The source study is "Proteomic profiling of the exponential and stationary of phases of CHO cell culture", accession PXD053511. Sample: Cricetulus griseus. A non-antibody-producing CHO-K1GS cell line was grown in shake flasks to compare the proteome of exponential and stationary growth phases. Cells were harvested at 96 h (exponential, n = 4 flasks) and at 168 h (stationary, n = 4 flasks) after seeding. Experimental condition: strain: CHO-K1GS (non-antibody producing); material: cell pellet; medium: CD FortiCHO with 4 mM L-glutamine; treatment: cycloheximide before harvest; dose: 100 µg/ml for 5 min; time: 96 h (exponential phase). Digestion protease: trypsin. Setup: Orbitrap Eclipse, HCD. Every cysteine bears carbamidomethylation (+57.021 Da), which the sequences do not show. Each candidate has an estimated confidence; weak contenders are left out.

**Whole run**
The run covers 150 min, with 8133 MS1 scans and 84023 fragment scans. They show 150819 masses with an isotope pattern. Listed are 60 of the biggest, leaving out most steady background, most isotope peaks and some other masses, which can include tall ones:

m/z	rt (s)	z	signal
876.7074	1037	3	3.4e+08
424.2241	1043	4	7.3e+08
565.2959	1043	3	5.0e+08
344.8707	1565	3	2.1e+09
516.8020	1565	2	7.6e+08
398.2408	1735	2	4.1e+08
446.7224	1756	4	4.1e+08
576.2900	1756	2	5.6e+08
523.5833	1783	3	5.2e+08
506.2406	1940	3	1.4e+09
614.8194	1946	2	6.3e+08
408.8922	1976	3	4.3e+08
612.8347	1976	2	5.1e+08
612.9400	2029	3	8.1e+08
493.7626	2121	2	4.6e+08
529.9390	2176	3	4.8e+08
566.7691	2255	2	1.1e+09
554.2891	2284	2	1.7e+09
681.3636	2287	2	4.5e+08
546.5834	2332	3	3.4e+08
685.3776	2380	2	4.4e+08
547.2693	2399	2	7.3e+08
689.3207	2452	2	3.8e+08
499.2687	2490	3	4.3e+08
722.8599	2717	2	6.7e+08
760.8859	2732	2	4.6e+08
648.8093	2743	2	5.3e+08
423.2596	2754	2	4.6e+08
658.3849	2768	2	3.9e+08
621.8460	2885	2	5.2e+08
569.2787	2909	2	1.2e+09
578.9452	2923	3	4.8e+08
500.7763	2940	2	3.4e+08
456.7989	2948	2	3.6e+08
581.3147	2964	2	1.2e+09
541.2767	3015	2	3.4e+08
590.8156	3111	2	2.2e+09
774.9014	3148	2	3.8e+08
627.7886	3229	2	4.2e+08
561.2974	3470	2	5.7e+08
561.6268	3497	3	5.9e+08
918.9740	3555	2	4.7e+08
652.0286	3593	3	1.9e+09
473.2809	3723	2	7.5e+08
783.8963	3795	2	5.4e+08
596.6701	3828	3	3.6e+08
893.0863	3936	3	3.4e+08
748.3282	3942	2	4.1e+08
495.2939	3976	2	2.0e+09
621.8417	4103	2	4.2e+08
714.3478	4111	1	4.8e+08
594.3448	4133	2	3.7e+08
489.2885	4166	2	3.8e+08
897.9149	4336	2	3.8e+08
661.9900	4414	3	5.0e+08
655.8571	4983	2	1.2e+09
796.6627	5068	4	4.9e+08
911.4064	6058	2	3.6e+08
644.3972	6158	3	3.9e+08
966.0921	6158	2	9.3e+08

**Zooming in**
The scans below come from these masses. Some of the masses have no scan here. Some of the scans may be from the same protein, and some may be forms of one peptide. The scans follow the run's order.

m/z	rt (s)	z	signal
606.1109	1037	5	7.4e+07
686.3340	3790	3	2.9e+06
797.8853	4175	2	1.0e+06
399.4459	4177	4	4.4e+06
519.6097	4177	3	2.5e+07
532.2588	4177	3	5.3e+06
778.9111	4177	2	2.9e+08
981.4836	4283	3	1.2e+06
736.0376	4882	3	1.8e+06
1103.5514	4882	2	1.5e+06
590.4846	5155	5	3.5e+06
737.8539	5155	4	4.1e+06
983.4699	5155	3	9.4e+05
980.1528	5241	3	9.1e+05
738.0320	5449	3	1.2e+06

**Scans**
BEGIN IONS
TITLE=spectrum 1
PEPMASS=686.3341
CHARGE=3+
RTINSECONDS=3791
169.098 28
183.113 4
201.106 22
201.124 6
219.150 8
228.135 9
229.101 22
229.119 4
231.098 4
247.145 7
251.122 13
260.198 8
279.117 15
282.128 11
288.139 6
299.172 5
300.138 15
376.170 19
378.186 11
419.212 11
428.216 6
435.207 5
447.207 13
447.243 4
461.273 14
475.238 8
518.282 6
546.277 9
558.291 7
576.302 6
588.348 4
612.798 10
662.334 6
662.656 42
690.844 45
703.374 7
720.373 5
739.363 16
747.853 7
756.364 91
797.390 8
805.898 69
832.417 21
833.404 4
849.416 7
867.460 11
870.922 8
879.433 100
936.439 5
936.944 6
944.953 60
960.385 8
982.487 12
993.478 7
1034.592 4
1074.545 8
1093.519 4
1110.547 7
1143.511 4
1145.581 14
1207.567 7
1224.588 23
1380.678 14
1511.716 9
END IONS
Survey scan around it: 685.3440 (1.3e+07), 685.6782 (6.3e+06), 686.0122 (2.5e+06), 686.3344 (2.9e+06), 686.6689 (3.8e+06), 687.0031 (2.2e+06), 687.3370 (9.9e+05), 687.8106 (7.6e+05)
Suggested sequence: APMFVMGVNQDKYDNSLK [confident, 99%]
Source protein: Glyceraldehyde-3-phosphate dehydrogenase (GAPDH, P17244)
Ion assignments: y15++ 879.433; y13++ 756.364; y14++ 805.898; y16++ 944.953; y12++ 690.844; y17+++ 662.656; b2+ 169.098; y10+ 1224.588; internal PM 229.101; internal PM-CO 201.106; internal PMF 376.170; y6+ 739.363; internal MF 279.117; b3+ 300.138; y4+ 461.273; y12+ 1380.678; internal MF-CO 251.122; b4+ 447.207; y8+ 982.487; b3-H2O+ 282.128; a4+ 419.212; y7+ 867.460; internal MFV 378.186; y10++ 612.798; y13+ 1511.716; b5+ 546.277; internal FV-CO 219.150; y2+ 260.198; y15-NH3++ 870.922; internal PMFV 475.238; y14-NH3++ 797.390; y13-NH3++ 747.853; internal FV 247.145; y5-H2O+ 558.291; y17++ 993.478; y9+ 1110.547; y10-NH3+ 1207.567; internal SL 201.124; internal VMG 288.139; y5+ 576.302; a5+ 518.282; y11++ 662.334; y16-NH3++ 13C 936.944; internal FVMG 435.207; y16-NH3++ 936.439; b8+ 833.404; internal SL-H2O 183.113; y9-NH3+ 1093.519

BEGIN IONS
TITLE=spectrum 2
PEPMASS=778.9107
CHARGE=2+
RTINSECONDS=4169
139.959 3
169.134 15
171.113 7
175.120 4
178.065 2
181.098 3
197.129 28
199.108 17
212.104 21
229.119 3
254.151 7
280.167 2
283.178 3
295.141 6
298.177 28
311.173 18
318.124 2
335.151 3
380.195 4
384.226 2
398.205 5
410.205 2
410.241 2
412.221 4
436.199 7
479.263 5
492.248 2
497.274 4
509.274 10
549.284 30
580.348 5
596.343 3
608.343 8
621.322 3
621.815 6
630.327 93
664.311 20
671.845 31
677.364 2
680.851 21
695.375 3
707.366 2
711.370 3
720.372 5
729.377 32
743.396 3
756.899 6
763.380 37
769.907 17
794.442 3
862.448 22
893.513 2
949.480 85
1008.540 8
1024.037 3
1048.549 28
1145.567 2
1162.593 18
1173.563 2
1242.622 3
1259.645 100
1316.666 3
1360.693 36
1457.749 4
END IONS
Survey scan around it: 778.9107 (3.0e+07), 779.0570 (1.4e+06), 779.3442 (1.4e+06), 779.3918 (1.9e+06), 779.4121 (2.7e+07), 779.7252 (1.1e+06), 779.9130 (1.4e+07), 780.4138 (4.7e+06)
Suggested sequence: VPTPNVSVVDLTCR [confident, 99%]
Source protein: Glyceraldehyde-3-phosphate dehydrogenase (GAPDH, P17244)
Ion assignments: y11+ 1259.645; y11++ 630.327; y8+ 949.480; y6+ 763.380; y12+ 1360.693; y13++ 729.377; y12-H2O++ 671.845; y4+ 549.284; b3+ 298.177; b2+ 197.129; y9+ 1048.549; y7+ 862.448; y12++ 680.851; internal PN 212.104; y5+ 664.311; internal PNV 311.173; y10+ 1162.593; internal PT 199.108; parent-H2O++ 769.907; a2+ 169.134; b5+ 509.274; b10+ 1008.540; b6+ 608.343; internal PT-CO 171.113; y3+ 436.199; y11-NH3++ 621.815; a6+ 580.348; y13-H2O++ 720.372; internal PNVS 398.205; y13+ 1457.749; y1+ 175.120; internal PNVSV 497.274; internal TPNV 412.221; y11-H2O++ 621.322; internal DL 229.119; b7+ 695.375; internal PNVSVV 596.343; b8+ 794.442; y2+ 335.151; y11-NH3+ 1242.622; internal PT-H2O 181.098; b3-H2O+ 280.167; b5-NH3+ 492.248; y10-NH3+ 1145.567; internal PTPN 410.205; b7-H2O+ 677.364; y2-NH3+ 318.124; b9+ 893.513

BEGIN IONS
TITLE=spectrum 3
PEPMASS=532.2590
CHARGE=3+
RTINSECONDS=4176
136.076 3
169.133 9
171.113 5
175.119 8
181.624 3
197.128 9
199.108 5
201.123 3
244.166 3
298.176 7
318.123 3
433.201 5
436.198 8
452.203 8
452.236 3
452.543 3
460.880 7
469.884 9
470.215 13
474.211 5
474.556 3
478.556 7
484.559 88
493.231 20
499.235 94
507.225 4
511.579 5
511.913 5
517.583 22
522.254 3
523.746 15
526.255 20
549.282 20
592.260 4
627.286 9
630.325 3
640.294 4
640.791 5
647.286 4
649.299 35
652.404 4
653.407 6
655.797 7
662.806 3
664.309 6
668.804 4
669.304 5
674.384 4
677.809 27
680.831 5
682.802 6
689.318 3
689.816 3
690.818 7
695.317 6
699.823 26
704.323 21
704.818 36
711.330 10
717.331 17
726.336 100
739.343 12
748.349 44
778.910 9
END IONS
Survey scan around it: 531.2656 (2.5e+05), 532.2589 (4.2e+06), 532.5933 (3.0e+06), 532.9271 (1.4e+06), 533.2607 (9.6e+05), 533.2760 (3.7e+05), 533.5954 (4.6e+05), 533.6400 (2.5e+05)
Suggested sequence: VPTPNVSVVDLTCR + a calcium ion in place of two protons (+37.947 Da) (site open) [possible, 40%]
Source protein: Glyceraldehyde-3-phosphate dehydrogenase (GAPDH, P17244), if the peptide is right
Ion assignments: y13+++ 499.235; y13++ 748.349; y11++ 649.299; y12++ 699.823; parent-H2O+++ 526.255; y4+ 549.282; y13-H2O++ 739.343; a2+ 169.133; b2+ 197.128; y1+ 175.119; y3+ 436.198; b3+ 298.176; y12-H2O++ 690.818; y11-NH3++ 640.791; y11+++ 433.201; y11-H2O++ 640.294; y10-NH3++ 592.260; y2-NH3+ 318.123

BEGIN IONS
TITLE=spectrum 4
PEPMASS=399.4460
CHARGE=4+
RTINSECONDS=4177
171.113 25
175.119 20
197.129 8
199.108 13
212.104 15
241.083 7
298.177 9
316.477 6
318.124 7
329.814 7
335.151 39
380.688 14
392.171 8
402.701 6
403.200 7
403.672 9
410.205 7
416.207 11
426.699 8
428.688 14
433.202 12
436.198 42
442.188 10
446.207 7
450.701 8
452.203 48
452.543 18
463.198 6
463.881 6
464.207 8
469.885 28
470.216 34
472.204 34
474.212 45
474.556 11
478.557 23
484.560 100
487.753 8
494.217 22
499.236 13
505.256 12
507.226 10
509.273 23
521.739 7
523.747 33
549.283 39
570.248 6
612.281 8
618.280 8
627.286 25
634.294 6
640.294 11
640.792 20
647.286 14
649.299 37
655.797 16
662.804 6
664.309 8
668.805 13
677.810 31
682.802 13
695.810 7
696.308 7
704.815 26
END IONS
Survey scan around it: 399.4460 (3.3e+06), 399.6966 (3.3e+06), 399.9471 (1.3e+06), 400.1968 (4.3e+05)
Against scan 2, the neutral mass is about 37.95 Da heavier. Shared peaks include that scan's b2+, b3+, b5+, y1+, y2+, y3+ and y4+. Shifted by that mass, divided by the ion's charge: that scan's y11++ to 649.299.
Suggested sequence: VPTPNVSVVDLTCR plus a calcium ion in place of two protons (+37.947 Da), site not determined [probable, 90%]
Source protein: Glyceraldehyde-3-phosphate dehydrogenase (GAPDH, P17244)
Ion assignments: y3+ 436.198; y2+ 335.151; y4+ 549.283; y11++ 649.299; b5+ 509.273; y8++ 494.217; y1+ 175.119; y11-NH3++ 640.792; y11-H2O++ 640.294; y7-NH3++ 442.188; b3+ 298.177; y7++ 450.701; b2+ 197.129; internal PTPN 410.205; y2-NH3+ 318.124

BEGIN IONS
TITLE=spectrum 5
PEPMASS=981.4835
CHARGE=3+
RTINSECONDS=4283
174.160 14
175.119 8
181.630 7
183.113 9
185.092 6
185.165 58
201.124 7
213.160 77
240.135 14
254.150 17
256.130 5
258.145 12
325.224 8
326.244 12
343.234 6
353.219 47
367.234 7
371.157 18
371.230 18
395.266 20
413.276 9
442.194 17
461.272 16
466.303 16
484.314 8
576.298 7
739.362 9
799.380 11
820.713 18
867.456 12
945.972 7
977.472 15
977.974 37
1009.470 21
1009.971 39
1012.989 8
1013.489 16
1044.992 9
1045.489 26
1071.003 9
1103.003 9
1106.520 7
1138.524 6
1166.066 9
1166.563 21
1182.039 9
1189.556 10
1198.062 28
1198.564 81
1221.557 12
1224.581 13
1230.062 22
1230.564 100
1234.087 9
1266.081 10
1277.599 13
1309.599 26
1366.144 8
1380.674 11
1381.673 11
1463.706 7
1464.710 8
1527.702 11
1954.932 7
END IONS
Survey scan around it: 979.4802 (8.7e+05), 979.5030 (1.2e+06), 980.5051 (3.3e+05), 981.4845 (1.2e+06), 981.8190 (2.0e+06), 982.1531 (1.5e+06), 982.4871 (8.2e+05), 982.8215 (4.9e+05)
Compared with scan 1, this peptide measures about 885.45 Da heavier. Recurring here: scan 1's y4+, y5+, y6+, y7+, y10+ and y12+.
Suggested sequence: VIISAPSADAPM(+15.99)FVM(+15.99)GVNQDKYDNSLK [confident, 99%]
Source protein: Glyceraldehyde-3-phosphate dehydrogenase (GAPDH, P17244)
Ion assignments: b2+ 213.160; a2+ 185.165; y17++ 13C 1009.971; y22-CH4SO++ 1198.062; y22++ 1230.062; y17++ 1009.470; b4-H2O+ 395.266; internal PSAD 371.157; internal PSADA 442.194; y4+ 461.272; y18-CH4SO++ 13C 1013.489; b5-H2O+ 466.303; y17-CH4SO++ 977.472; y10+ 1224.581; b3+ 326.244; y22-NH3++ 1221.557; y7+ 867.456; y12+ 13C 1381.673; y13+ 1527.702; y12+ 1380.674; b4+ 413.276; y6+ 739.362; y18++ 1044.992; b5+ 484.314; y13-CH4SO+ 13C 1464.710; y18-CH4SO++ 1012.989; y5+ 576.298; y13-CH4SO+ 1463.706; internal SAP 256.130

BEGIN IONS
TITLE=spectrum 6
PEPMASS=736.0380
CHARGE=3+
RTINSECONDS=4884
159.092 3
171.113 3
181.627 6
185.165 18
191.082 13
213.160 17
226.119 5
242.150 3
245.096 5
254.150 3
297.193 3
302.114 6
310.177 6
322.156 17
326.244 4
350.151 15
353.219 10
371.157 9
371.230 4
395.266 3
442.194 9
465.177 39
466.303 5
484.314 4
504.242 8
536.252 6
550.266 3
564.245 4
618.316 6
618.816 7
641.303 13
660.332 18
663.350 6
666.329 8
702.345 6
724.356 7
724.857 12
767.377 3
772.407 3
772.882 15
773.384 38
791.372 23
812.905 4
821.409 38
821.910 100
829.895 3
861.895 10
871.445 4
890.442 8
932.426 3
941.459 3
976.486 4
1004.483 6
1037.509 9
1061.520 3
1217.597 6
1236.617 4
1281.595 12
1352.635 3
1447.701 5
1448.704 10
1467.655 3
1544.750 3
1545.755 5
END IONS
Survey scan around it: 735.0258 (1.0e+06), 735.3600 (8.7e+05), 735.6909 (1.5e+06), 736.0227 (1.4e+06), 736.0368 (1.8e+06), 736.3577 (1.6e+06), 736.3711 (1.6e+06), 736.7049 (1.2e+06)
Compared with scan 5, this peptide measures about 736.34 Da lighter. The peaks in common include scan 5's b2+, b3+ and b5+. Moved by the same mass, divided by the ion's charge: that scan's y13+ to 791.372 (y7+ here), y17++ to 641.303 (y11++ here), y22++ to 861.895 (y16++ here).
Suggested sequence: VIISAPSADAPM(+15.99)FVMGVNQDK [confident, 99%]
Source protein: Glyceraldehyde-3-phosphate dehydrogenase (GAPDH, P17244)
Ion assignments: y7+ 791.372; a2+ 185.165; y6+ 660.332; b2+ 213.160; y6-NH3++ 322.156; y11++ 641.303; y11+ 1281.595; y16++ 861.895; internal PSAD 371.157; internal PSADA 442.194; y9+ 1037.509; y8+ 890.442; y4+ 504.242; y11-CH4SO+ 1217.597; b5-H2O+ 466.303; b5+ 484.314; b3+ 326.244; y13+ 1467.655; y16-CH4SO++ 829.895; y12+ 1352.635; b4-H2O+ 395.266

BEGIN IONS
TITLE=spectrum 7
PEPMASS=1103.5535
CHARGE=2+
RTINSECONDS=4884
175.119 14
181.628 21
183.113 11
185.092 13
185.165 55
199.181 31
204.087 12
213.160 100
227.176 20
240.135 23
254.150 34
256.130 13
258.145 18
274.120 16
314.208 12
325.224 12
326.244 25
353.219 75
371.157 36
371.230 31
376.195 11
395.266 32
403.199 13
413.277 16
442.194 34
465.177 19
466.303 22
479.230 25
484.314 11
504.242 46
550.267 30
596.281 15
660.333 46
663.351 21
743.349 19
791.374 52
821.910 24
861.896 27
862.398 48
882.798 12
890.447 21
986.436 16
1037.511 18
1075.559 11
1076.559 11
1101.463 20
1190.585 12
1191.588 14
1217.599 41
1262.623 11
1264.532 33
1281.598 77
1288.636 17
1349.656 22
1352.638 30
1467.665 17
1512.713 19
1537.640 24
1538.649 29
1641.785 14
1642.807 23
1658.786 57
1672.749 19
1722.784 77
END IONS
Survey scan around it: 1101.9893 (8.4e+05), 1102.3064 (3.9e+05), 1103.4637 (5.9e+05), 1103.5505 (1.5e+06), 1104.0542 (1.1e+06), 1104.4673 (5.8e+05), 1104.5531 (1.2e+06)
Same neutral mass as scan 6, at another charge and at about the same time. The peaks in common include scan 6's y6+, y7+, y8+, y9+, y11+, y12+, y13+ and y16++.
Suggested sequence: VIISAPSADAPM(+15.99)FVMGVNQDK [confident, 99%]
Source protein: Glyceraldehyde-3-phosphate dehydrogenase (GAPDH, P17244)
Ion assignments: b2+ 213.160; y11+ 1281.598; y16+ 1722.784; y16-CH4SO+ 1658.786; a2+ 185.165; y7+ 791.374; y16++ 13C 862.398; y4+ 504.242; y6+ 660.333; y11-CH4SO+ 1217.599; internal PSAD 371.157; internal PSADA 442.194; b4-H2O+ 395.266; y12+ 1352.638; y16++ 861.896; b3+ 326.244; b5-H2O+ 466.303; y8+ 890.447; y9+ 1037.511; y12-CH4SO+ 1288.636; y13+ 1467.665; b4+ 413.277; internal SAP 256.130; internal IIS 314.208; b5+ 484.314

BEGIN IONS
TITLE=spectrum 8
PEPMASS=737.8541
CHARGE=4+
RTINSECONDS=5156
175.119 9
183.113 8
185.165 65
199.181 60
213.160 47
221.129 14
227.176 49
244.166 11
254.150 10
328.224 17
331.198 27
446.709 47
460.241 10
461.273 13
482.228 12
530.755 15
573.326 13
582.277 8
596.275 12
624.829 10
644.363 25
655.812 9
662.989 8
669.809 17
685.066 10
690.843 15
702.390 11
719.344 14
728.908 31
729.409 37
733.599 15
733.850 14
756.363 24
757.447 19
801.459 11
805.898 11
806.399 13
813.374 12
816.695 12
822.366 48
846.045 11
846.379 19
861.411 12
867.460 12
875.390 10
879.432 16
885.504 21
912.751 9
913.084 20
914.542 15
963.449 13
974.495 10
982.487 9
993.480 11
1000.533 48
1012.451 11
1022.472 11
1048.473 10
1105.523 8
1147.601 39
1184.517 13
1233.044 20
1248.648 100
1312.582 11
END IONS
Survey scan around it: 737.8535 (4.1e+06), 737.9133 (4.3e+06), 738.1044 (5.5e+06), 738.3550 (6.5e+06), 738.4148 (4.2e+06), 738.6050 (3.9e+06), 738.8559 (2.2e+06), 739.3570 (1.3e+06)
Relative to scan 5, the neutral mass is about 5.96 Da heavier. Recurring here: that scan's b2+, y4+ and y7+. Moved by the same mass, divided by the ion's charge: scan 5's y22++ to 1233.044.
Suggested sequence: VIISAPSADAPMFVMGVNQDKYDNSLK with a calcium ion in place of two protons (+37.947 Da); the site is not settled [probable, 90%]
Source protein: Glyceraldehyde-3-phosphate dehydrogenase (GAPDH, P17244)
Ion assignments: a2+ 185.165; y22+++ 822.366; b2+ 213.160; y13++ 756.363; y25+++ 13C 913.084; y22++ 1233.044; y23+++ 13C 846.379; y15++ 879.432; parent-NH3++++ 733.599; y12++ 690.843; parent-NH3++++ 13C 733.850; y14++ 13C 806.399; b10+ 963.449; y21++ 1184.517; y4+ 461.273; y7+ 867.460; y17++ 993.480; y23+++ 846.045; y14++ 805.898; y8+ 982.487; y25+++ 912.751; b21++ 1105.523

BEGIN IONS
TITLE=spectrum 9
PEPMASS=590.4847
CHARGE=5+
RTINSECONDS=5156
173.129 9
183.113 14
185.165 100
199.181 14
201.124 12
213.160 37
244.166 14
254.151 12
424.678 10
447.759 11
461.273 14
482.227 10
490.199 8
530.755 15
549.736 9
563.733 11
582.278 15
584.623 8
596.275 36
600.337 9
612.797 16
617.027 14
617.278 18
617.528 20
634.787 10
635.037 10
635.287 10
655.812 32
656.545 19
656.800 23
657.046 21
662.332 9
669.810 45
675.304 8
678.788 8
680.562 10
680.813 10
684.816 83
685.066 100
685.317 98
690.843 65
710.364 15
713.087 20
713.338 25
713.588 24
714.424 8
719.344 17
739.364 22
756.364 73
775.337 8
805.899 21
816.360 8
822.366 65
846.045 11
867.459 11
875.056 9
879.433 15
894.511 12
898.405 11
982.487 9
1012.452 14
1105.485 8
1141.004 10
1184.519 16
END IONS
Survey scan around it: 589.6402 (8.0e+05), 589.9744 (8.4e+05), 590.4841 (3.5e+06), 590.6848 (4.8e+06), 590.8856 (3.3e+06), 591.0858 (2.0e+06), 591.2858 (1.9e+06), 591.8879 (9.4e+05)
The same neutral mass and time as scan 8, whose y8+, y12++, y13++, y14++, y15++, y21++, y22+++ and y23+++ are here too. So this is probably the same peptide, though this scan can't settle it alone.
Suggested sequence: no reliable match

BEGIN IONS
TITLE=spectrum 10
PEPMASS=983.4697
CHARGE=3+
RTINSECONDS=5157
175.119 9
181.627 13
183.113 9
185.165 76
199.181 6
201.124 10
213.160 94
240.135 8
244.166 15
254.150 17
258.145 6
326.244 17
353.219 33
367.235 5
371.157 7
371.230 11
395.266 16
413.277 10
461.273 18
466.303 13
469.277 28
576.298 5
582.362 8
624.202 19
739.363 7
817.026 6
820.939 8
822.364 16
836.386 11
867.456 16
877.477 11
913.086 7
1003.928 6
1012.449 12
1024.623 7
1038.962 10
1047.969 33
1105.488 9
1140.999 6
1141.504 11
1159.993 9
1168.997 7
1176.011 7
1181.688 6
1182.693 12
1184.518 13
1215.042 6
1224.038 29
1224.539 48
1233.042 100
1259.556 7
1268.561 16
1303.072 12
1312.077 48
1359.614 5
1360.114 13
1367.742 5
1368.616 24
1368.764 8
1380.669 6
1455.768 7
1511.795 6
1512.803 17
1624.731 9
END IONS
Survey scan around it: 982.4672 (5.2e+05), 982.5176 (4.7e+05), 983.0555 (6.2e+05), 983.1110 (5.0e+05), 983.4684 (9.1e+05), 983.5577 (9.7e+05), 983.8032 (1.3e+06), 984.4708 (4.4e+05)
The same neutral mass and time as scan 8, whose b2+, y4+, y7+, y21++, y22++ and y22+++ recur. So this is probably the same peptide, although on its own this scan gives no match.
Suggested sequence: none found

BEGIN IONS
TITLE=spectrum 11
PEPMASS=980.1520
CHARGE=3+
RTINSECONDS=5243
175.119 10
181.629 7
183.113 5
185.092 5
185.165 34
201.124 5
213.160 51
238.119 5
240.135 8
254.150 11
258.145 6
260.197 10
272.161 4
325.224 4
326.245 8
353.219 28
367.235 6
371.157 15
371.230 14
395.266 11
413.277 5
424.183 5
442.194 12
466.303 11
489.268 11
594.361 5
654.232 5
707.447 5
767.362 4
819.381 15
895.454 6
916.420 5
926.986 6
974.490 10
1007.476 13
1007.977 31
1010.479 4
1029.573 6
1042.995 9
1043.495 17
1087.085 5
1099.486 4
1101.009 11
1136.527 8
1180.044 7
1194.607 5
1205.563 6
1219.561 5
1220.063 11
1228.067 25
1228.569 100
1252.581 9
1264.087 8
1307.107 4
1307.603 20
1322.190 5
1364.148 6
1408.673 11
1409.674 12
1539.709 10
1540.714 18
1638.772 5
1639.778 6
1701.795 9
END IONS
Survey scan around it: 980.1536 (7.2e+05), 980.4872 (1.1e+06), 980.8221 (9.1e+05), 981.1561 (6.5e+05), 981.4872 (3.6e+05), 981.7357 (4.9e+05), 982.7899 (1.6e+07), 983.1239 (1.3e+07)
Compared with scan 5, the neutral mass is about 3.99 Da lighter. Shared peaks include that scan's b2+, b3+ and b4+. Moved by the same mass, divided by the ion's charge: that scan's y17++ to 1007.476, y18++ to 1042.995, y22++ to 1228.067.
Suggested sequence: VIISAPSADAPMFVMGVNQDKYDNS(+27.99)LK [probable, 85%]
Source protein: Glyceraldehyde-3-phosphate dehydrogenase (GAPDH, P17244)
Ion assignments: b2+ 213.160; a2+ 185.165; y17++ 13C 1007.977; y22++ 1228.067; y13+ 13C 1540.714; y18++ 13C 1043.495; internal PSAD 371.157; y17++ 1007.476; y12+ 13C 1409.674; internal PSADA 442.194; b5-H2O+ 466.303; b4-H2O+ 395.266; y22-NH3++ 13C 1220.063; y12+ 1408.673; internal ISA-H2O 254.150; y4+ 489.268; y13+ 1539.709; y2+ 260.197; y10+ 1252.581; y18++ 1042.995; b3+ 326.245; y14+ 13C 1639.778; y7+ 895.454; y22-NH3++ 1219.561; b4+ 413.277; y14+ 1638.772; y24++ 1307.107; y6+ 767.362; internal ISA 272.161; y8+ 1010.479

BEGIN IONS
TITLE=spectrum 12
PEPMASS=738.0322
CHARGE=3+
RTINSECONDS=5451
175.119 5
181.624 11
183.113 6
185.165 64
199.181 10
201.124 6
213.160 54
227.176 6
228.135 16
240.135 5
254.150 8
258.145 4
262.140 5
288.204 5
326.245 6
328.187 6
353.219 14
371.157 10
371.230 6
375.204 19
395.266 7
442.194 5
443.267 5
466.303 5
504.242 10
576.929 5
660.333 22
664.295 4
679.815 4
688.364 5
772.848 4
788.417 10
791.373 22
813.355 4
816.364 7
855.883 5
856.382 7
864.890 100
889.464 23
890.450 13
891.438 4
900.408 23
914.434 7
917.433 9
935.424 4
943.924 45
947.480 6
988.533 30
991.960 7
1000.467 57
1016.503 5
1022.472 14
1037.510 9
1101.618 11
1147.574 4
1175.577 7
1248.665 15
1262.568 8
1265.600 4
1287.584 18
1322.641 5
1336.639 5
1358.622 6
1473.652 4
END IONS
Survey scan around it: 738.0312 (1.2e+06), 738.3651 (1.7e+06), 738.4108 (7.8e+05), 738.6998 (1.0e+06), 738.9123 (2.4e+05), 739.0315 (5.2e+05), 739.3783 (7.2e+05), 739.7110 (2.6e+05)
Against scan 7, the neutral mass is about 5.98 Da heavier. Shared peaks include that scan's b2+, b3+, y4+, y6+, y7+, y8+ and y9+. Moved by the same mass, divided by the ion's charge: scan 7's y13+ to 1473.652, y16++ to 864.890.
Suggested sequence: VIISAPSADAPMFVMGVNQDK with a sodium ion in place of a proton (+21.982 Da) (unlocalised) [probable, 90%]
Source protein: Glyceraldehyde-3-phosphate dehydrogenase (GAPDH, P17244)
Ion assignments: y16++ 864.890; a2+ 185.165; y19++ 1000.467; b2+ 213.160; y18++ 943.924; y17++ 900.408; y6+ 660.333; y7+ 791.373; y8+ 890.450; internal II-CO 199.181; y4+ 504.242; y9+ 1037.510; y15++ 816.364; y16-NH3++ 856.382; b12+ 1175.577; b4-H2O+ 395.266; y19-NH3++ 991.960; internal IS-H2O 183.113; b3+ 326.245; internal IS 201.124; b10+ 947.480; internal II 227.176; y16-H2O++ 855.883; y2+ 262.140; y12+ 1336.639; b13+ 1322.641; b5-H2O+ 466.303; y13+ 1473.652; a12+ 1147.574; y11+ 1265.600; y14++ 772.848

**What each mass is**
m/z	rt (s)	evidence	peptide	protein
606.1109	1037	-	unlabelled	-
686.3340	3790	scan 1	APMFVMGVNQDKYDNSLK	GAPDH
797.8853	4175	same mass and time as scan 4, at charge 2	VPTPNVSVVDLTCR with a calcium ion in place of two protons (+37.947 Da) (unlocalised)	GAPDH
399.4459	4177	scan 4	VPTPNVSVVDLTCR, carrying a calcium ion in place of two protons (+37.947 Da) at an undetermined site	GAPDH
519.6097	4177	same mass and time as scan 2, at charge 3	VPTPNVSVVDLTCR	GAPDH
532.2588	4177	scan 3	VPTPNVSVVDLTCR plus a calcium ion in place of two protons (+37.947 Da), site not determined (only a guess)	GAPDH, if the peptide is right
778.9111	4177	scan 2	VPTPNVSVVDLTCR	GAPDH
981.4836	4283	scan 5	VIISAPSADAPM(+15.99)FVM(+15.99)GVNQDKYDNSLK	GAPDH
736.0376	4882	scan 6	VIISAPSADAPM(+15.99)FVMGVNQDK	GAPDH
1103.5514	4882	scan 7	VIISAPSADAPM(+15.99)FVMGVNQDK	GAPDH
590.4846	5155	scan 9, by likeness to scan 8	VIISAPSADAPMFVMGVNQDKYDNSLK plus a calcium ion in place of two protons (+37.947 Da), site not determined	GAPDH
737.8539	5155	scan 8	VIISAPSADAPMFVMGVNQDKYDNSLK, carrying a calcium ion in place of two protons (+37.947 Da) at an undetermined site	GAPDH
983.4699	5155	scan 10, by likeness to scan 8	VIISAPSADAPMFVMGVNQDKYDNSLK with a calcium ion in place of two protons (+37.947 Da) (unlocalised)	GAPDH
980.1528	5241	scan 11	VIISAPSADAPMFVMGVNQDKYDNS(+27.99)LK	GAPDH
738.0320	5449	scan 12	VIISAPSADAPMFVMGVNQDK with a sodium ion in place of a proton (+21.982 Da) (unlocalised)	GAPDH

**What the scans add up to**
- Scans 1, 2, 4, 5, 6, 7, 8, 11 and 12: 4 peptides of Glyceraldehyde-3-phosphate dehydrogenase (GAPDH, P17244). These scans cover residues 117-143 and 233-246 of its 333 residues. Scan 3 may belong here too.